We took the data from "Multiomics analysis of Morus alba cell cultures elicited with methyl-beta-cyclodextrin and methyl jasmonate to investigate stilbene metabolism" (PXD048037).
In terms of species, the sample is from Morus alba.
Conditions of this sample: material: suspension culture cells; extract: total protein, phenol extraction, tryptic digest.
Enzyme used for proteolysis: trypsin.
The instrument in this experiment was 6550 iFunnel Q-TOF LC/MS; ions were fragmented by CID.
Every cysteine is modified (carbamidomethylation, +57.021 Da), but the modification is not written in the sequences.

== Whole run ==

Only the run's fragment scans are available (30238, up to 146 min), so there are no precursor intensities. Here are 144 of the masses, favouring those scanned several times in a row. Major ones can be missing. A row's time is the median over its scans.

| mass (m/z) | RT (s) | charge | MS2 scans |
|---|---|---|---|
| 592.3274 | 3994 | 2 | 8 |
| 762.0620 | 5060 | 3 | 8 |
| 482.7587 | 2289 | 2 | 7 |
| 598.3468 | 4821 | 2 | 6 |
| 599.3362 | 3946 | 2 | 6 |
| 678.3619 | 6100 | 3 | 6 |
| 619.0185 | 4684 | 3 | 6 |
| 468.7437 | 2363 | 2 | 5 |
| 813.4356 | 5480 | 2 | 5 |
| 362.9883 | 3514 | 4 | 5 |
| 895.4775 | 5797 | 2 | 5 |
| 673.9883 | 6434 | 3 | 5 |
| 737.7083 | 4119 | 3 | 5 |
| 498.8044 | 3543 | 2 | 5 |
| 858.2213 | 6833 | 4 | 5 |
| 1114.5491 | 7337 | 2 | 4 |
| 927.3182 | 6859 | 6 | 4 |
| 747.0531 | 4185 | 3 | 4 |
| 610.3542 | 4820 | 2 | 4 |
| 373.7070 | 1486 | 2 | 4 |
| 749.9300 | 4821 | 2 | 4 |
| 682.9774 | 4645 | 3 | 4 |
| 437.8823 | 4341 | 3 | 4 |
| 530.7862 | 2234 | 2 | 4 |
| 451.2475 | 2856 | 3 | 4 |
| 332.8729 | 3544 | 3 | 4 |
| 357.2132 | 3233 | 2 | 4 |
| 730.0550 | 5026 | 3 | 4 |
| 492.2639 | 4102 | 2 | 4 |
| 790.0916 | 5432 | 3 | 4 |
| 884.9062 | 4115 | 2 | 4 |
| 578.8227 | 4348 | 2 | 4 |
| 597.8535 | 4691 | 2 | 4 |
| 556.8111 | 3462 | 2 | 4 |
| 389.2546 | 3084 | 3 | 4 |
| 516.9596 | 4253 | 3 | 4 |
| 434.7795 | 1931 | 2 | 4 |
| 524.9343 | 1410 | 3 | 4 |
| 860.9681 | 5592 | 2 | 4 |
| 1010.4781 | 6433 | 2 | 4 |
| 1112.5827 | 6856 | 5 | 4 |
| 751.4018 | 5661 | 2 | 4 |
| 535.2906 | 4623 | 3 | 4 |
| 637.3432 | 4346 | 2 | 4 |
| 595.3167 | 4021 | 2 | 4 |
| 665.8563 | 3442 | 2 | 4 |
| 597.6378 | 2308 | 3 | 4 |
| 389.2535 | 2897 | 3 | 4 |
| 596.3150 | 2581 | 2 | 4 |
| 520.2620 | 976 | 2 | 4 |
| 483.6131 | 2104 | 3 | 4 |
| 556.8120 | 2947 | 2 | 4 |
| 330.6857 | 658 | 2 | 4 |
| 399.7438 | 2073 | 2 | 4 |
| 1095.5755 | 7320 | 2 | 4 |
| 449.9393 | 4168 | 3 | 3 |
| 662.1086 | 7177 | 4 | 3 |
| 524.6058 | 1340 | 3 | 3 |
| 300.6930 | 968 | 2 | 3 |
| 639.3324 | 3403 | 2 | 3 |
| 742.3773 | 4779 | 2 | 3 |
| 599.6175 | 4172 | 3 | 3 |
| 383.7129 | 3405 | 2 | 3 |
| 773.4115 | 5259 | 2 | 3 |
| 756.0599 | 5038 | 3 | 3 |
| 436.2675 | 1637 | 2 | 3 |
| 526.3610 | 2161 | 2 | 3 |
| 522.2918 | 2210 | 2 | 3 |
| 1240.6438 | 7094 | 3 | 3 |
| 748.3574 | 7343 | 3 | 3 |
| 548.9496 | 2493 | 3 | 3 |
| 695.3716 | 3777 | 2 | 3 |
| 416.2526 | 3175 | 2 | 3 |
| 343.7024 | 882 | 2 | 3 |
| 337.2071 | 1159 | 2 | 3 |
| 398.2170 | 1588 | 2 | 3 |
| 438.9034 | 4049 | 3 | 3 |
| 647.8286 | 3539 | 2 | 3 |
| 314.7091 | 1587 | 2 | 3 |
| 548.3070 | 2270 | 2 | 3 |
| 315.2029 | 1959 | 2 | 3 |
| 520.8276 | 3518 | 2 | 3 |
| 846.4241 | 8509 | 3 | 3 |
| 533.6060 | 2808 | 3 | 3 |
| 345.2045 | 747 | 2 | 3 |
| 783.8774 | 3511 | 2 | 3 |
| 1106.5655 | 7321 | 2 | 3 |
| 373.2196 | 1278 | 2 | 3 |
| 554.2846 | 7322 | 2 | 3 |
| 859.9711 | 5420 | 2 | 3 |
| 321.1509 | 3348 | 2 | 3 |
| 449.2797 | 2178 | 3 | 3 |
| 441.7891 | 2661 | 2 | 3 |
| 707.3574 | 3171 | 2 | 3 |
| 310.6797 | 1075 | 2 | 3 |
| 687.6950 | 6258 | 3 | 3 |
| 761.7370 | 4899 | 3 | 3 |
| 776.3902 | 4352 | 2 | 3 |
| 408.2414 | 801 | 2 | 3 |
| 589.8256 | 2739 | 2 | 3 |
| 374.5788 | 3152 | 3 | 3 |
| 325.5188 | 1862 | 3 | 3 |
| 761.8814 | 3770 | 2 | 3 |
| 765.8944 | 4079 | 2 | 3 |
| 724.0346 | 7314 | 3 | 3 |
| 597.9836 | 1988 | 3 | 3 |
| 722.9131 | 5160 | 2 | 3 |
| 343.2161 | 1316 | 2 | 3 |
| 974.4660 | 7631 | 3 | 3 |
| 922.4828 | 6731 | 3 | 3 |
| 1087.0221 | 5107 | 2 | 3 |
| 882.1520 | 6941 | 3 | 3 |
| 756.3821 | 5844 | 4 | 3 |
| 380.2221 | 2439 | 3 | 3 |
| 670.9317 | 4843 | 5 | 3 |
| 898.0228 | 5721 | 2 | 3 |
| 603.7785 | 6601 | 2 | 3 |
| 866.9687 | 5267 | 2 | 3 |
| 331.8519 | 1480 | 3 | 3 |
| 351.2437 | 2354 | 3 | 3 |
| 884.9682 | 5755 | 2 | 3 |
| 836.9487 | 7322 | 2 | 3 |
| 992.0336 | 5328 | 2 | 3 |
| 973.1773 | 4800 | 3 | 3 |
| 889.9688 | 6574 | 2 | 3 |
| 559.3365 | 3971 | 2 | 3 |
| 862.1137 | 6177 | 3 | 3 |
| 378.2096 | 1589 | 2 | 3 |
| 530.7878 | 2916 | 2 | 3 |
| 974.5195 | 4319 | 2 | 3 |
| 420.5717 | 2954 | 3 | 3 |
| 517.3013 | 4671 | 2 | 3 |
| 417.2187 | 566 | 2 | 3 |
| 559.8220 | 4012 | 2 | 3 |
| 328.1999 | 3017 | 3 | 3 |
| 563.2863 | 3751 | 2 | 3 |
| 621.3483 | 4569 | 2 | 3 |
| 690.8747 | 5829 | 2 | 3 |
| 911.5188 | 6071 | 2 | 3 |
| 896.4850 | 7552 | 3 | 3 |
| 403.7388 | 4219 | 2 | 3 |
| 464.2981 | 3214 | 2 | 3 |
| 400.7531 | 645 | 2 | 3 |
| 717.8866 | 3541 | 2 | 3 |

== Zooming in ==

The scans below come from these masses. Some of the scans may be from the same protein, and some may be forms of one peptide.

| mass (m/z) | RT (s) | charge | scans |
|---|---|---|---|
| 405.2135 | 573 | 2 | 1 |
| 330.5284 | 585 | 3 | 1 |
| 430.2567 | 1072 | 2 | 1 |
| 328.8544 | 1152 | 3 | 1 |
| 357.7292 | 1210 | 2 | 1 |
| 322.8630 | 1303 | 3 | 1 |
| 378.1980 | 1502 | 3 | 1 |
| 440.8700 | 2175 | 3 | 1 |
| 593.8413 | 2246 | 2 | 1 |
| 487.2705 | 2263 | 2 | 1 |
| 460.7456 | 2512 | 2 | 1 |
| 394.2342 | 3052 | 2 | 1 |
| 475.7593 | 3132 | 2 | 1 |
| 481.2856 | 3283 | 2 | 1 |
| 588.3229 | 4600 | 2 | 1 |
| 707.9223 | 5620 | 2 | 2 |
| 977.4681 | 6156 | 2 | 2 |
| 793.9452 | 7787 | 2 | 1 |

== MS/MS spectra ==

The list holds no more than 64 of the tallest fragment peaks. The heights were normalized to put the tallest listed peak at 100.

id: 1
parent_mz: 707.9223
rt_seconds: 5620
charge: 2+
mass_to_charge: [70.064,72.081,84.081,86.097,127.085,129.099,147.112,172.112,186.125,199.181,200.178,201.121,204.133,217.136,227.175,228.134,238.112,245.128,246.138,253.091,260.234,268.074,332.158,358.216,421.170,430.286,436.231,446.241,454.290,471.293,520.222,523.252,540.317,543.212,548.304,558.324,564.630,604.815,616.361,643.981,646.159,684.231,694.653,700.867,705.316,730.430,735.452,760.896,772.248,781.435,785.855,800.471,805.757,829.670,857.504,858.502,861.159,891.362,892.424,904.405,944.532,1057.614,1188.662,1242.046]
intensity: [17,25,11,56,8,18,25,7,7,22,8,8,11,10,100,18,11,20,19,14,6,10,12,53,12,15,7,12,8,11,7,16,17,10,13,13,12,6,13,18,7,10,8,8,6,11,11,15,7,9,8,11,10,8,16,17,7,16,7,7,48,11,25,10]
Fragment ions: 147.112 is y1 +K, 616.361 is y5, 800.471 is y7 +AI, 857.504 is y8 +G, 944.532 is y9 +S, 1057.614 is y10 +I, 1188.662 is y11 +M, 227.175 is b2 +II, 358.216 is b3 +M, 471.293 is b4 +I, 558.324 is b5 +S, 129.099 is y1-H2O, 540.317 is b5-H2O, 199.181 is a2, 201.121 is internal IS, 217.136 is internal IM-CO, 228.134 is internal IN, 245.128 is internal IM, 84.081 is imm K-NH3, 86.097 is imm L/I, 858.502 is y8 iso1
Possible identities:
1) IIMISGAINEIIK (99%)

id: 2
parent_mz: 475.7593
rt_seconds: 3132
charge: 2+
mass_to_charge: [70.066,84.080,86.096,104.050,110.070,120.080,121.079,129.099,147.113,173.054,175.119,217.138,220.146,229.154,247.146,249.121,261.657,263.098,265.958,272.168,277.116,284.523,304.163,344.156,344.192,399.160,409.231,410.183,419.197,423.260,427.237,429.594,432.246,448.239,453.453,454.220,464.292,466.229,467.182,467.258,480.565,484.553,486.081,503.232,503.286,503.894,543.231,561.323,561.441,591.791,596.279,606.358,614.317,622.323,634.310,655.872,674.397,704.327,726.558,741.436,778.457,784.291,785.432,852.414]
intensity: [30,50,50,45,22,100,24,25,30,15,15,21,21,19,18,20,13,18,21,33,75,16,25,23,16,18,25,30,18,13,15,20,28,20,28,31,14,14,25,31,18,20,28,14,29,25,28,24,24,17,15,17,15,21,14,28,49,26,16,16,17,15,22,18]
Fragment ions: 147.113 is y1 +K, 448.239 is y4 +ETA, 561.323 is y5 +L, 674.397 is y6 +L, 277.116 is b2 +FE, 503.286 is b4 +LL, 785.432 is y7-H2O, 614.317 is b5-H2O, 249.121 is a2, 467.258 is p-NH3 2+, 84.080 is imm K-NH3, 86.096 is imm L/I, 120.080 is imm F
Possible identities:
1) FELLETAK (90%)

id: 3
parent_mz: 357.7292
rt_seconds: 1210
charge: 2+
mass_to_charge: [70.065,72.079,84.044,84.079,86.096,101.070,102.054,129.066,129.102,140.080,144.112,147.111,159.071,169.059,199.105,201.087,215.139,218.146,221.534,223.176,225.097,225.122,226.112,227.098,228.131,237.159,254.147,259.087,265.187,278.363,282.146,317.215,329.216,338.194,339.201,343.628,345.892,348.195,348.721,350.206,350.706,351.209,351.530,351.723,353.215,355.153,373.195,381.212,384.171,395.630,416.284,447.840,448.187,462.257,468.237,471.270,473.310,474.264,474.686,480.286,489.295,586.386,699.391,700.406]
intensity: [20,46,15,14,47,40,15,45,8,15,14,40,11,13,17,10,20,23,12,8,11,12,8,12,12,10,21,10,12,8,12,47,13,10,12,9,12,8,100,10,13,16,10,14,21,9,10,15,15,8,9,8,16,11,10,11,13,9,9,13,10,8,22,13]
Fragment ions: 147.111 is y1 +K, 218.146 is y2 +A, 317.215 is y3 +V, 416.284 is y4 +V, 265.187 is y5 2+ +I, 586.386 is y6 +G, 129.102 is y1-H2O, 169.059 is b2-NH3, 381.212 is b4-NH3, 101.070 is a1, 348.721 is p-H2O 2+, 72.079 is imm V, 84.044 is imm Q-NH3, 84.079 is imm K-NH3, 86.096 is imm L/I
Possible identities:
1) QGIVVAK (70%)

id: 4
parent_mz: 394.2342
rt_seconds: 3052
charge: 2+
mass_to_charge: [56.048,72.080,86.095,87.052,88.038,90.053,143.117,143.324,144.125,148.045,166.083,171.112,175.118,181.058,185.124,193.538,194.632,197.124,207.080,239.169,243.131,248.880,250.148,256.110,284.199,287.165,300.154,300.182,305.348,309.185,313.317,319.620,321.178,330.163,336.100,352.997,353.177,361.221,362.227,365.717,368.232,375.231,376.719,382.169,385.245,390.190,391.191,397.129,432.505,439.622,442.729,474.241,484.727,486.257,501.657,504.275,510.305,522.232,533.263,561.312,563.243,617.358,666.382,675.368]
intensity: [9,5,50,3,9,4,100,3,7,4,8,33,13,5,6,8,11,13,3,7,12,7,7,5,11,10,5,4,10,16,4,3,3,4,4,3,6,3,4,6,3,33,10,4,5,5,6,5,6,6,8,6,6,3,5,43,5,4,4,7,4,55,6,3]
Fragment ions: 175.118 is y1 +R, 375.231 is y3 +SL, 504.275 is y4 +E, 617.358 is y5 +L, 309.185 is y5 2+, 171.112 is b2 +GI, 284.199 is b3 +L, 143.117 is a2, 243.131 is internal LE, 330.163 is internal LES, 86.095 is imm L/I
Possible identities:
1) GILESLR (25%)

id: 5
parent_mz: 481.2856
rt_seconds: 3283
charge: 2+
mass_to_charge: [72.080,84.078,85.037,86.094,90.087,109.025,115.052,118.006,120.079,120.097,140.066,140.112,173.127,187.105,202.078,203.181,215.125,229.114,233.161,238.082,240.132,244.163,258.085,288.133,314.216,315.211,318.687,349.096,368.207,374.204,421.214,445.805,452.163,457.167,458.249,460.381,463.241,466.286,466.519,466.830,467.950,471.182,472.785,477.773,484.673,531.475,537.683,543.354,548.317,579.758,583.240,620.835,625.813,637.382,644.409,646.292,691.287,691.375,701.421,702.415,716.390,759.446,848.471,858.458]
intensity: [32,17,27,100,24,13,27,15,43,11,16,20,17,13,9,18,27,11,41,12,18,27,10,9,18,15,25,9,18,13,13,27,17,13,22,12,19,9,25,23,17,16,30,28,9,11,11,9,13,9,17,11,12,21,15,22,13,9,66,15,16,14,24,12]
Fragment ions: 244.163 is y2 +PK, 543.354 is y5 +LVS, 644.409 is y6 +T, 701.421 is y7 +G, 848.471 is y8 +F, 233.161 is a2, 472.785 is p-NH3 2+, 72.080 is imm V, 86.094 is imm L/I, 120.079 is imm F
Possible identities:
1) IFGTLVSPK (90%)

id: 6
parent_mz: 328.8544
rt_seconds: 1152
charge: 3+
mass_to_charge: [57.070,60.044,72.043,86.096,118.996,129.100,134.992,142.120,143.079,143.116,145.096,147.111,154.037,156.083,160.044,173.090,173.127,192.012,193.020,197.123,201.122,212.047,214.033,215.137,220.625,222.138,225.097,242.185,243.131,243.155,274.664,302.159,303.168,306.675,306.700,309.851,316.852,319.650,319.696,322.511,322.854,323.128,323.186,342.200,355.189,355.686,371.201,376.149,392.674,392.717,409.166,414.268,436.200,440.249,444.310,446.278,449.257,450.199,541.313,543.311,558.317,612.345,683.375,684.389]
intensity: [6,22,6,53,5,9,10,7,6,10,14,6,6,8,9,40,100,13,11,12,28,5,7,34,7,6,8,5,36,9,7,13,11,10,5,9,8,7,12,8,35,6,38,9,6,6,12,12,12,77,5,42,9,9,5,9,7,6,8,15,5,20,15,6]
Fragment ions: 147.111 is y1 +K, 371.201 is y3 +SH, 541.313 is y5 +GI, 612.345 is y6 +A, 306.675 is y6 2+, 683.375 is y7 +A, 392.717 is y8 2+ +T, 449.257 is y9 2+ +L, 201.122 is b2 +SL, 129.100 is y1-H2O, 440.249 is y9-H2O 2+, 60.044 is a1, 173.127 is a2, 322.854 is p-H2O 3+, 143.079 is internal AA, 145.096 is internal TA-CO, 173.090 is internal TA, 215.137 is internal LT, 225.097 is internal SH, 86.096 is imm L/I, 323.186 is p-H2O 3+ iso1
Possible identities:
1) SLTAAGISHK (99%)

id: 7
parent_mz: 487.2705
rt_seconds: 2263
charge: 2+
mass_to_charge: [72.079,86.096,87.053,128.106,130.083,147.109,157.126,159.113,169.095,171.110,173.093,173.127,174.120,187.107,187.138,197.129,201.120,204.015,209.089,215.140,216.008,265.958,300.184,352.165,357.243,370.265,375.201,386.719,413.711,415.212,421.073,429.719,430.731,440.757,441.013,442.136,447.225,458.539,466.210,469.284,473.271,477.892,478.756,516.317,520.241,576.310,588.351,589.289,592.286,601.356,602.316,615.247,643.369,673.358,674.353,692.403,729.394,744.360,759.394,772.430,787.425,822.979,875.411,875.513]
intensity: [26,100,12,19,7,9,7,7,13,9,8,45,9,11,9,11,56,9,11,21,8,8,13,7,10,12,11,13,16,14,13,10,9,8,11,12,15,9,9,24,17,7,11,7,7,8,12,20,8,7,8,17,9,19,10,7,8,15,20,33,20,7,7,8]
Fragment ions: 375.201 is y3 +EAR, 787.425 is y7, 187.107 is b2 +SV, 415.212 is b4 +EV, 169.095 is b2-H2O, 159.113 is a2, 478.756 is p-NH3 2+, 72.079 is imm V, 86.096 is imm L/I
Possible identities:
1) SVEVALEAR (40%)

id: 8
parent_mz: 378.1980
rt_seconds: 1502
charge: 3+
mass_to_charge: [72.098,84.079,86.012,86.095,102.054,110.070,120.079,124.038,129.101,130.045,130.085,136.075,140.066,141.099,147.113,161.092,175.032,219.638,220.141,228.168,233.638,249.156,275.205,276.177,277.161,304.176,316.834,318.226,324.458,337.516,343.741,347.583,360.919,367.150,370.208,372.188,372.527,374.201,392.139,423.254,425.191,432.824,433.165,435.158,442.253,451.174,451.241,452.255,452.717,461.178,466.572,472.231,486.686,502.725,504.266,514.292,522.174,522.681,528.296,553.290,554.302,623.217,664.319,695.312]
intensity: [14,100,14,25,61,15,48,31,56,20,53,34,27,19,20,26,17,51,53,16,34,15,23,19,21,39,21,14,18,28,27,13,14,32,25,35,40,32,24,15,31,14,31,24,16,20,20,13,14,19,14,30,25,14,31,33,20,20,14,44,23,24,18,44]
Fragment ions: 147.113 is y1 +K, 275.205 is y2 +K, 219.638 is y3 2+ +Y, 553.290 is y4 +D, 304.176 is b2 +RF, 451.241 is b3 +F, 695.312 is b5 +ED, 129.101 is y1-H2O, 130.085 is y1-NH3, 664.319 is y5-H2O, 276.177 is a2, 423.254 is a3, 372.188 is p-H2O 3+, 372.527 is p-NH3 3+, 84.079 is imm K-NH3, 102.054 is imm E, 120.079 is imm F, 136.075 is imm Y
Possible identities:
1) RFFEDYKK (99%)

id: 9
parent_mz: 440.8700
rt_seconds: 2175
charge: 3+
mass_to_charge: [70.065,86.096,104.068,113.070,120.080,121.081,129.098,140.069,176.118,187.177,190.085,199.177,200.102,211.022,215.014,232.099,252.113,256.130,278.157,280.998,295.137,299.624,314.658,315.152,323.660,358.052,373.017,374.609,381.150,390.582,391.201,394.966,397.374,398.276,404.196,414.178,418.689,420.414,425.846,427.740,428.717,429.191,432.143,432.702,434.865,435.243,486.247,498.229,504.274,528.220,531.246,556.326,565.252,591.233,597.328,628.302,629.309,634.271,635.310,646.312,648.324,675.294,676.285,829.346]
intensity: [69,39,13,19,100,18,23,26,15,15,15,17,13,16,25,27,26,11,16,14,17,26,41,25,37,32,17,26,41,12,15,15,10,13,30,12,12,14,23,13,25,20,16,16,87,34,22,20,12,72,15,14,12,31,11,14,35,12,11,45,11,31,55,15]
Fragment ions: 391.201 is y3 +TDR, 646.312 is y6 +PGT, 323.660 is y6 2+, 252.113 is b2 +NH, 381.150 is b3 +E, 528.220 is b4 +F, 675.294 is b5 +F, 829.346 is b7 +PG, 531.246 is y5-H2O, 628.302 is y6-H2O, 314.658 is y6-H2O 2+, 315.152 is y6-NH3 2+, 434.865 is p-H2O 3+, 256.130 is internal PGT, 414.178 is internal HEF, 70.065 is imm P, 120.080 is imm F
Possible identities:
1) NHEFFPGTTDR (98%)

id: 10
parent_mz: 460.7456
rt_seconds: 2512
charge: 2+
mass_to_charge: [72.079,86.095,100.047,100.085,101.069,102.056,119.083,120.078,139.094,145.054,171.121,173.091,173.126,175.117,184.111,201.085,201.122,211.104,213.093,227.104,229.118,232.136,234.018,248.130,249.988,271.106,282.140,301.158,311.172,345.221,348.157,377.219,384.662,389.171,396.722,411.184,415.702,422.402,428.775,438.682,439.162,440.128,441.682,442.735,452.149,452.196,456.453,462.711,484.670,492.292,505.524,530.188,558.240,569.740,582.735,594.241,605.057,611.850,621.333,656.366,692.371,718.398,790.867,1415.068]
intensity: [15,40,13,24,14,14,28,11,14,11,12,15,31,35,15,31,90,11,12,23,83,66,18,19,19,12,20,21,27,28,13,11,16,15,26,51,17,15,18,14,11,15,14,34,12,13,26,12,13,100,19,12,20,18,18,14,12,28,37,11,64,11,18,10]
Fragment ions: 175.117 is y1 +R, 232.136 is y2 +G, 345.221 is y3 +I, 492.292 is y4 +F, 621.333 is y5 +E, 311.172 is y5 2+, 692.371 is y6 +A, 229.118 is b2 +EV, 211.104 is b2-H2O, 282.140 is b3-H2O, 411.184 is b4-H2O, 102.056 is a1, 201.122 is a2, 173.091 is internal AE-CO, 201.085 is internal AE, 348.157 is internal AEF, 72.079 is imm V, 86.095 is imm L/I, 120.078 is imm F
Possible identities:
1) EVAEFIGR (99%)

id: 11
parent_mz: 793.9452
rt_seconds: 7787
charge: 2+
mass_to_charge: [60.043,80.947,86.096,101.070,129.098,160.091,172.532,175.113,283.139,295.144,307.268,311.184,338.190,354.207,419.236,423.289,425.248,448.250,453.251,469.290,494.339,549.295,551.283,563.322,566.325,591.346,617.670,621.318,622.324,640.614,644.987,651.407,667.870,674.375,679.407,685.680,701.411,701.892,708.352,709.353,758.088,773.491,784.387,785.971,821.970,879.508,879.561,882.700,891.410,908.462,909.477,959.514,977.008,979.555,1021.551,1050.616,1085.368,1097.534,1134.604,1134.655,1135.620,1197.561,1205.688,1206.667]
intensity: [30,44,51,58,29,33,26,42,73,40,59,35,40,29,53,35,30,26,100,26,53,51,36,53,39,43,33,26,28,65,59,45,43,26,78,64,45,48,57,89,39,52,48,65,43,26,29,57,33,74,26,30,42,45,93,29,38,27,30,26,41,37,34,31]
Fragment ions: 419.236 is y3 +MLR, 621.318 is y5 +AM, 708.352 is y6 +S, 908.462 is y8 +LS, 1021.551 is y9 +L, 1134.655 is y10 +L, 1205.688 is y11 +A, 701.411 is y13 2+ +PV, 283.139 is b3 +ANP, 453.251 is b5 +VA, 566.325 is b6 +L, 679.407 is b7 +L, 549.295 is b6-NH3, 425.248 is a5, 60.043 is imm S, 86.096 is imm L/I
Possible identities:
1) ANPVALLLSSAMMLR (99%)

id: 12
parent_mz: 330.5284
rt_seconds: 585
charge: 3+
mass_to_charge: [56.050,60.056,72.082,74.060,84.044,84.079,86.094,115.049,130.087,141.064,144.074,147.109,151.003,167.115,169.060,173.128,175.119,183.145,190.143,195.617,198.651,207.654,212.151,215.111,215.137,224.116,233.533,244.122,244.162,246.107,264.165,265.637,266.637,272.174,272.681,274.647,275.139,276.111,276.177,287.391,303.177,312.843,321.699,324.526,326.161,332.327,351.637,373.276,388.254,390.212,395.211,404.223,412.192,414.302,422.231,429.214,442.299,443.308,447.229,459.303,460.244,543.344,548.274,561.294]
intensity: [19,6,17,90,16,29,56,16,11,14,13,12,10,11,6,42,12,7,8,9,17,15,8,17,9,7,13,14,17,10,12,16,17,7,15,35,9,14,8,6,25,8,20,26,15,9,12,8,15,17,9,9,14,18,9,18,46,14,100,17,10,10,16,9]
Fragment ions: 175.119 is y1 +R, 303.177 is y2 +Q, 390.212 is y3 +S, 447.229 is y4 +G, 224.116 is y4 2+, 548.274 is y5 +T, 274.647 is y5 2+, 442.299 is b4, 543.344 is b5 +T, 272.174 is b5 2+, 429.214 is y4-H2O, 215.111 is y4-H2O 2+, 265.637 is y5-H2O 2+, 422.231 is y8-H2O 2+, 414.302 is a4, 324.526 is p-H2O 3+, 246.107 is internal TGS, 72.082 is imm V, 74.060 is imm T, 84.044 is imm Q-NH3, 84.079 is imm K-NH3, 86.094 is imm L/I
Possible identities:
1) KVTITGSQR (85%)

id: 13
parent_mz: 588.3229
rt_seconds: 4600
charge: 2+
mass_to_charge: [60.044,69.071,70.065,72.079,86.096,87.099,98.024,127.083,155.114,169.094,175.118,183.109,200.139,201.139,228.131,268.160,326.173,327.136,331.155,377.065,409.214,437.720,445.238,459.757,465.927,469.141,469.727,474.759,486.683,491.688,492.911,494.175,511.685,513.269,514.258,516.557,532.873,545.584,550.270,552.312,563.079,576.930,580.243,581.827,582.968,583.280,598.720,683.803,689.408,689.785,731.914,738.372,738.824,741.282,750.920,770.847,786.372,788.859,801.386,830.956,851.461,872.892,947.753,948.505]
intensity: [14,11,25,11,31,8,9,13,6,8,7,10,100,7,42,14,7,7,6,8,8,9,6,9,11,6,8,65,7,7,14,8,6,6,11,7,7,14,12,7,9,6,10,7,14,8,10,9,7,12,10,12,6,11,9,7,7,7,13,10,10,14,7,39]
Fragment ions: 175.118 is y1 +R, 409.214 is y3 +FS, 738.372 is y6 +DIT, 851.461 is y7 +I, 948.505 is y8 +P, 474.759 is y8 2+, 228.131 is b2 +NL, 200.139 is a2, 60.044 is imm S, 70.065 is imm P, 86.096 is imm L/I, 87.099 is imm L/I iso1
Possible identities:
1) NLPIDITFSR (98%)

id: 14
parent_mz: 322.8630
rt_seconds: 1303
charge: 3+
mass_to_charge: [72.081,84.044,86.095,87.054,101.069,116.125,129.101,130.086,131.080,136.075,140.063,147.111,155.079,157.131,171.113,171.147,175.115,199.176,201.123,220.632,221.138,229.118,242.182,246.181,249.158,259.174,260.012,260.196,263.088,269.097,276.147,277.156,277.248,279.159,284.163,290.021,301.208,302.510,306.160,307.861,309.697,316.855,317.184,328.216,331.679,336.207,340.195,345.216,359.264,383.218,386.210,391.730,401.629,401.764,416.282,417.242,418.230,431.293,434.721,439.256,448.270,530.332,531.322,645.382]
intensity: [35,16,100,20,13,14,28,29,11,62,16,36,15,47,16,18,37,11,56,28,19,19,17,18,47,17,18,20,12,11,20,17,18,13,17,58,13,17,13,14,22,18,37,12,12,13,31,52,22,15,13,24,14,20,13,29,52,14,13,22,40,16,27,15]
Fragment ions: 147.111 is y1 +K, 260.196 is y2 +L, 359.264 is y3 +V, 416.282 is y4 +G, 645.382 is y6 +TQ, 391.730 is y7 2+ +H, 448.270 is y8 2+ +L, 276.147 is b5 2+, 129.101 is y1-H2O, 130.086 is y1-NH3, 383.218 is y7-NH3 2+, 439.256 is y8-H2O 2+, 157.131 is a2, 316.855 is p-H2O 3+, 317.184 is p-NH3 3+, 72.081 is imm V, 84.044 is imm Q-NH3, 86.095 is imm L/I, 101.069 is imm Q
Possible identities:
1) ALHTQGVLK (99%)

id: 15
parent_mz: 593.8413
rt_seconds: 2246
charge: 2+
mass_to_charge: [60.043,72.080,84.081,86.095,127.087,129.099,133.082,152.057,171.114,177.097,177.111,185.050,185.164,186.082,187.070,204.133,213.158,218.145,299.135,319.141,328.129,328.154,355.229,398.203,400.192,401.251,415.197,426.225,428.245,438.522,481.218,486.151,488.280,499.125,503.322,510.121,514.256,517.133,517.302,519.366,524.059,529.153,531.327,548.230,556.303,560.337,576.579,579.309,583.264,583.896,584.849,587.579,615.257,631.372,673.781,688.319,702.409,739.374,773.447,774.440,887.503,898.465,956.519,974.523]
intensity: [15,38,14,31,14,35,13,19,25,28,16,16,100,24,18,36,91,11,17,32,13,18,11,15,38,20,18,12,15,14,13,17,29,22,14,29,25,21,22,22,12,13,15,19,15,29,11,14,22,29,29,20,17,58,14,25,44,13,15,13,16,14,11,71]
Fragment ions: 204.133 is y2 +GK, 503.322 is y5 +SVI, 560.337 is y6 +G, 631.372 is y7 +A, 702.409 is y8 +A, 773.447 is y9 +A, 974.523 is y11 +SN, 213.158 is b2 +LV, 556.303 is b6, 956.519 is y11-H2O, 185.164 is a2, 72.080 is imm V, 84.081 is imm K-NH3, 86.095 is imm L/I
Possible identities:
1) LVSNAAAGSVIGK (99%)

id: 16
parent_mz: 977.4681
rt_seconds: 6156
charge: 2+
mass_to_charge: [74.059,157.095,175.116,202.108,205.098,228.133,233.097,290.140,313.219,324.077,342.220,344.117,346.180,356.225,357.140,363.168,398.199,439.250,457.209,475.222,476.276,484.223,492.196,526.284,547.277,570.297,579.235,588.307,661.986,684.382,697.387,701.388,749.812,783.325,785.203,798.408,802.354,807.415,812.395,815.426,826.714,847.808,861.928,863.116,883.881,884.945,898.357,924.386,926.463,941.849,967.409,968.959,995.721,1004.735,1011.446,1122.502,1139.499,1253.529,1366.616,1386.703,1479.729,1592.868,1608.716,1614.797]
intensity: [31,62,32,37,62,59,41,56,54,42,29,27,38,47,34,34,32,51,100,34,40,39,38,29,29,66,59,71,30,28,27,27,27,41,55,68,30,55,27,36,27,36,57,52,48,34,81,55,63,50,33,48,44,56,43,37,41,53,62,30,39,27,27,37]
Fragment ions: 175.116 is y1 +R, 492.196 is y4 +SDD, 579.235 is y5 +S, 783.325 is y7 +GF, 898.357 is y8 +D, 1011.446 is y9 +L, 1139.499 is y10 +Q, 1253.529 is y11 +N, 1366.616 is y12 +L, 1479.729 is y13 +L, 233.097 is b2 +TM, 346.180 is b3 +L, 475.222 is b4 +E, 588.307 is b5 +L, 701.388 is b6 +L, 815.426 is b7 +N, 457.209 is b4-H2O, 570.297 is b5-H2O, 798.408 is b7-NH3, 926.463 is b8-NH3, 74.059 is a1, 205.098 is a2, 968.959 is p-NH3 2+, 228.133 is internal LN
Possible identities:
1) TMLELLNQLDGFSSDDR (99%)

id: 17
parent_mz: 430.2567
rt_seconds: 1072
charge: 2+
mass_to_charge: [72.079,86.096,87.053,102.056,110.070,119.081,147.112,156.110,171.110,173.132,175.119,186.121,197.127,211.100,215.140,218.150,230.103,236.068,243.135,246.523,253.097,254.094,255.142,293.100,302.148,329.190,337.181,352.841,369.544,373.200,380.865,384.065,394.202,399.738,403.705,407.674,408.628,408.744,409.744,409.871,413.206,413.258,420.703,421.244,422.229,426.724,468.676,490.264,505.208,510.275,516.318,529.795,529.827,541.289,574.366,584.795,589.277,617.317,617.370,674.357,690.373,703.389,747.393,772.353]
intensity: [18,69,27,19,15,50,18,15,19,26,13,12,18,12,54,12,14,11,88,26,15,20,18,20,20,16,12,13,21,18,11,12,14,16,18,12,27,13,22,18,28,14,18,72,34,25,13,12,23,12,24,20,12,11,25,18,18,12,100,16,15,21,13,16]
Fragment ions: 175.119 is y1 +R, 516.318 is y4 +AVK(carb), 617.370 is y5 +T, 243.135 is b2 +LE, 329.190 is y2-NH3, 215.140 is a2, 421.244 is p-H2O 2+, 72.079 is imm V, 86.096 is imm L/I, 102.056 is imm E
Possible identities:
1) LETAVK(carb)R (80%)

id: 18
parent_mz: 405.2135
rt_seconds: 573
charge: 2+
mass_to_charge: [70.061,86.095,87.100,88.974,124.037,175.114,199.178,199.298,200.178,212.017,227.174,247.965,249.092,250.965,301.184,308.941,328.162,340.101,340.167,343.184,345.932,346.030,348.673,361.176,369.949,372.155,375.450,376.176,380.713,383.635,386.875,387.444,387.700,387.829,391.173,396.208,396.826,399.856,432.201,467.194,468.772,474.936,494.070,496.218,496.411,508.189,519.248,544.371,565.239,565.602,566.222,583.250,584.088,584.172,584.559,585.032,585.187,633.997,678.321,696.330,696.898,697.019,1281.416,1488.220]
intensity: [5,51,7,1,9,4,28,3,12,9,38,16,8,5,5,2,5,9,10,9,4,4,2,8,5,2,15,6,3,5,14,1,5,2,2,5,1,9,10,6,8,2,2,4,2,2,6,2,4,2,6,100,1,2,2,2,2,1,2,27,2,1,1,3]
Fragment ions: 496.218 is y4, 583.250 is y5 +S, 696.330 is y6 +L, 348.673 is y6 2+, 227.174 is b2 +IL, 391.173 is y3-H2O, 519.248 is y5-CH4SO, 565.239 is y5-H2O, 566.222 is y5-NH3, 678.321 is y6-H2O, 199.178 is a2, 396.208 is p-H2O 2+, 86.095 is imm L/I, 87.100 is imm L/I iso1
Possible identities:
1) ILSSM(ox)SR (85%)

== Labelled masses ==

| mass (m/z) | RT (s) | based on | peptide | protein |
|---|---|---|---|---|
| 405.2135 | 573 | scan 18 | ILSSM(ox)SR | inorganic diphosphatase (W9RSX5) |
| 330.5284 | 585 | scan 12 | KVTITGSQR | RNA-binding protein Nova-1 (W9QT90) |
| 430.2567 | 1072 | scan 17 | LETAVK(carb)R (uncertain) | Isocitrate dehydrogenase [NAD] regulatory subunit 1 (W9S8T8), if the peptide is right |
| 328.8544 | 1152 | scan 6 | SLTAAGISHK | glycine--tRNA ligase (W9RM55) |
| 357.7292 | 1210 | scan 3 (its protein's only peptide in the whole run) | QGIVVAK (uncertain) | Mitochondrial import inner membrane translocase subunit TIM22 (W9SDB0), if the peptide is right (rests on one peptide) |
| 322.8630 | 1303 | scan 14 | ALHTQGVLK | Methylthioribose-1-phosphate isomerase (W9QSI1) |
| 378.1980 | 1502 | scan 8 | RFFEDYKK | inorganic diphosphatase (W9RSX5) |
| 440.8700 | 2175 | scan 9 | NHEFFPGTTDR | RNA-binding protein Nova-1 (W9QT90) |
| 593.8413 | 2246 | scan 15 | LVSNAAAGSVIGK | RNA-binding protein Nova-1 (W9QT90) |
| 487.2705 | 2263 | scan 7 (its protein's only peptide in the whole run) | SVEVALEAR (only a guess) | Homocysteine S-methyltransferase 2 (W9RIE0), if the peptide is right (rests on one peptide) |
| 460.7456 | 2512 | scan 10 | EVAEFIGR | Glutamate--glyoxylate aminotransferase 2 (W9RCI8) |
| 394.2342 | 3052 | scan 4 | GILESLR (only a guess) | Glutamate--glyoxylate aminotransferase 2 (W9RCI8), if the peptide is right |
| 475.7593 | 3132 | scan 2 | FELLETAK | CDK5RAP3-like protein (W9S802) |
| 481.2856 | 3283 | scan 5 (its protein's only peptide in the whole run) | IFGTLVSPK | Vacuolar ATPase assembly protein VMA22 (W9R725) (rests on one peptide) |
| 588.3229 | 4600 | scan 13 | NLPIDITFSR | CDK5RAP3-like protein (W9S802) |
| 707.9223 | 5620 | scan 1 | IIMISGAINEIIK | RNA-binding protein Nova-1 (W9QT90) |
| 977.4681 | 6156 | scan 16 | TMLELLNQLDGFSSDDR | 26S protease regulatory subunit 6A-A-like protein (W9RKL9) |
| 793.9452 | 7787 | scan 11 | ANPVALLLSSAMMLR | Isocitrate dehydrogenase [NAD] regulatory subunit 1 (W9S8T8) |

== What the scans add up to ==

- Scans 1, 9, 12 and 15: 4 peptides of RNA-binding protein Nova-1 (L484_007994, W9QT90, Morus notabilis). These scans cover residues 55-67, 88-111 and 318-326 of its 349 residues.
- Scans 2 and 13: 2 peptides of CDK5RAP3-like protein (L484_028045, W9S802, Morus notabilis). These scans cover residues 102-111 and 228-235 of its 614 residues.
- Scans 8 and 18: 2 peptides of inorganic diphosphatase (L484_008915, W9RSX5, Morus notabilis). These scans cover residues 82-88 and 227-234 of its 272 residues.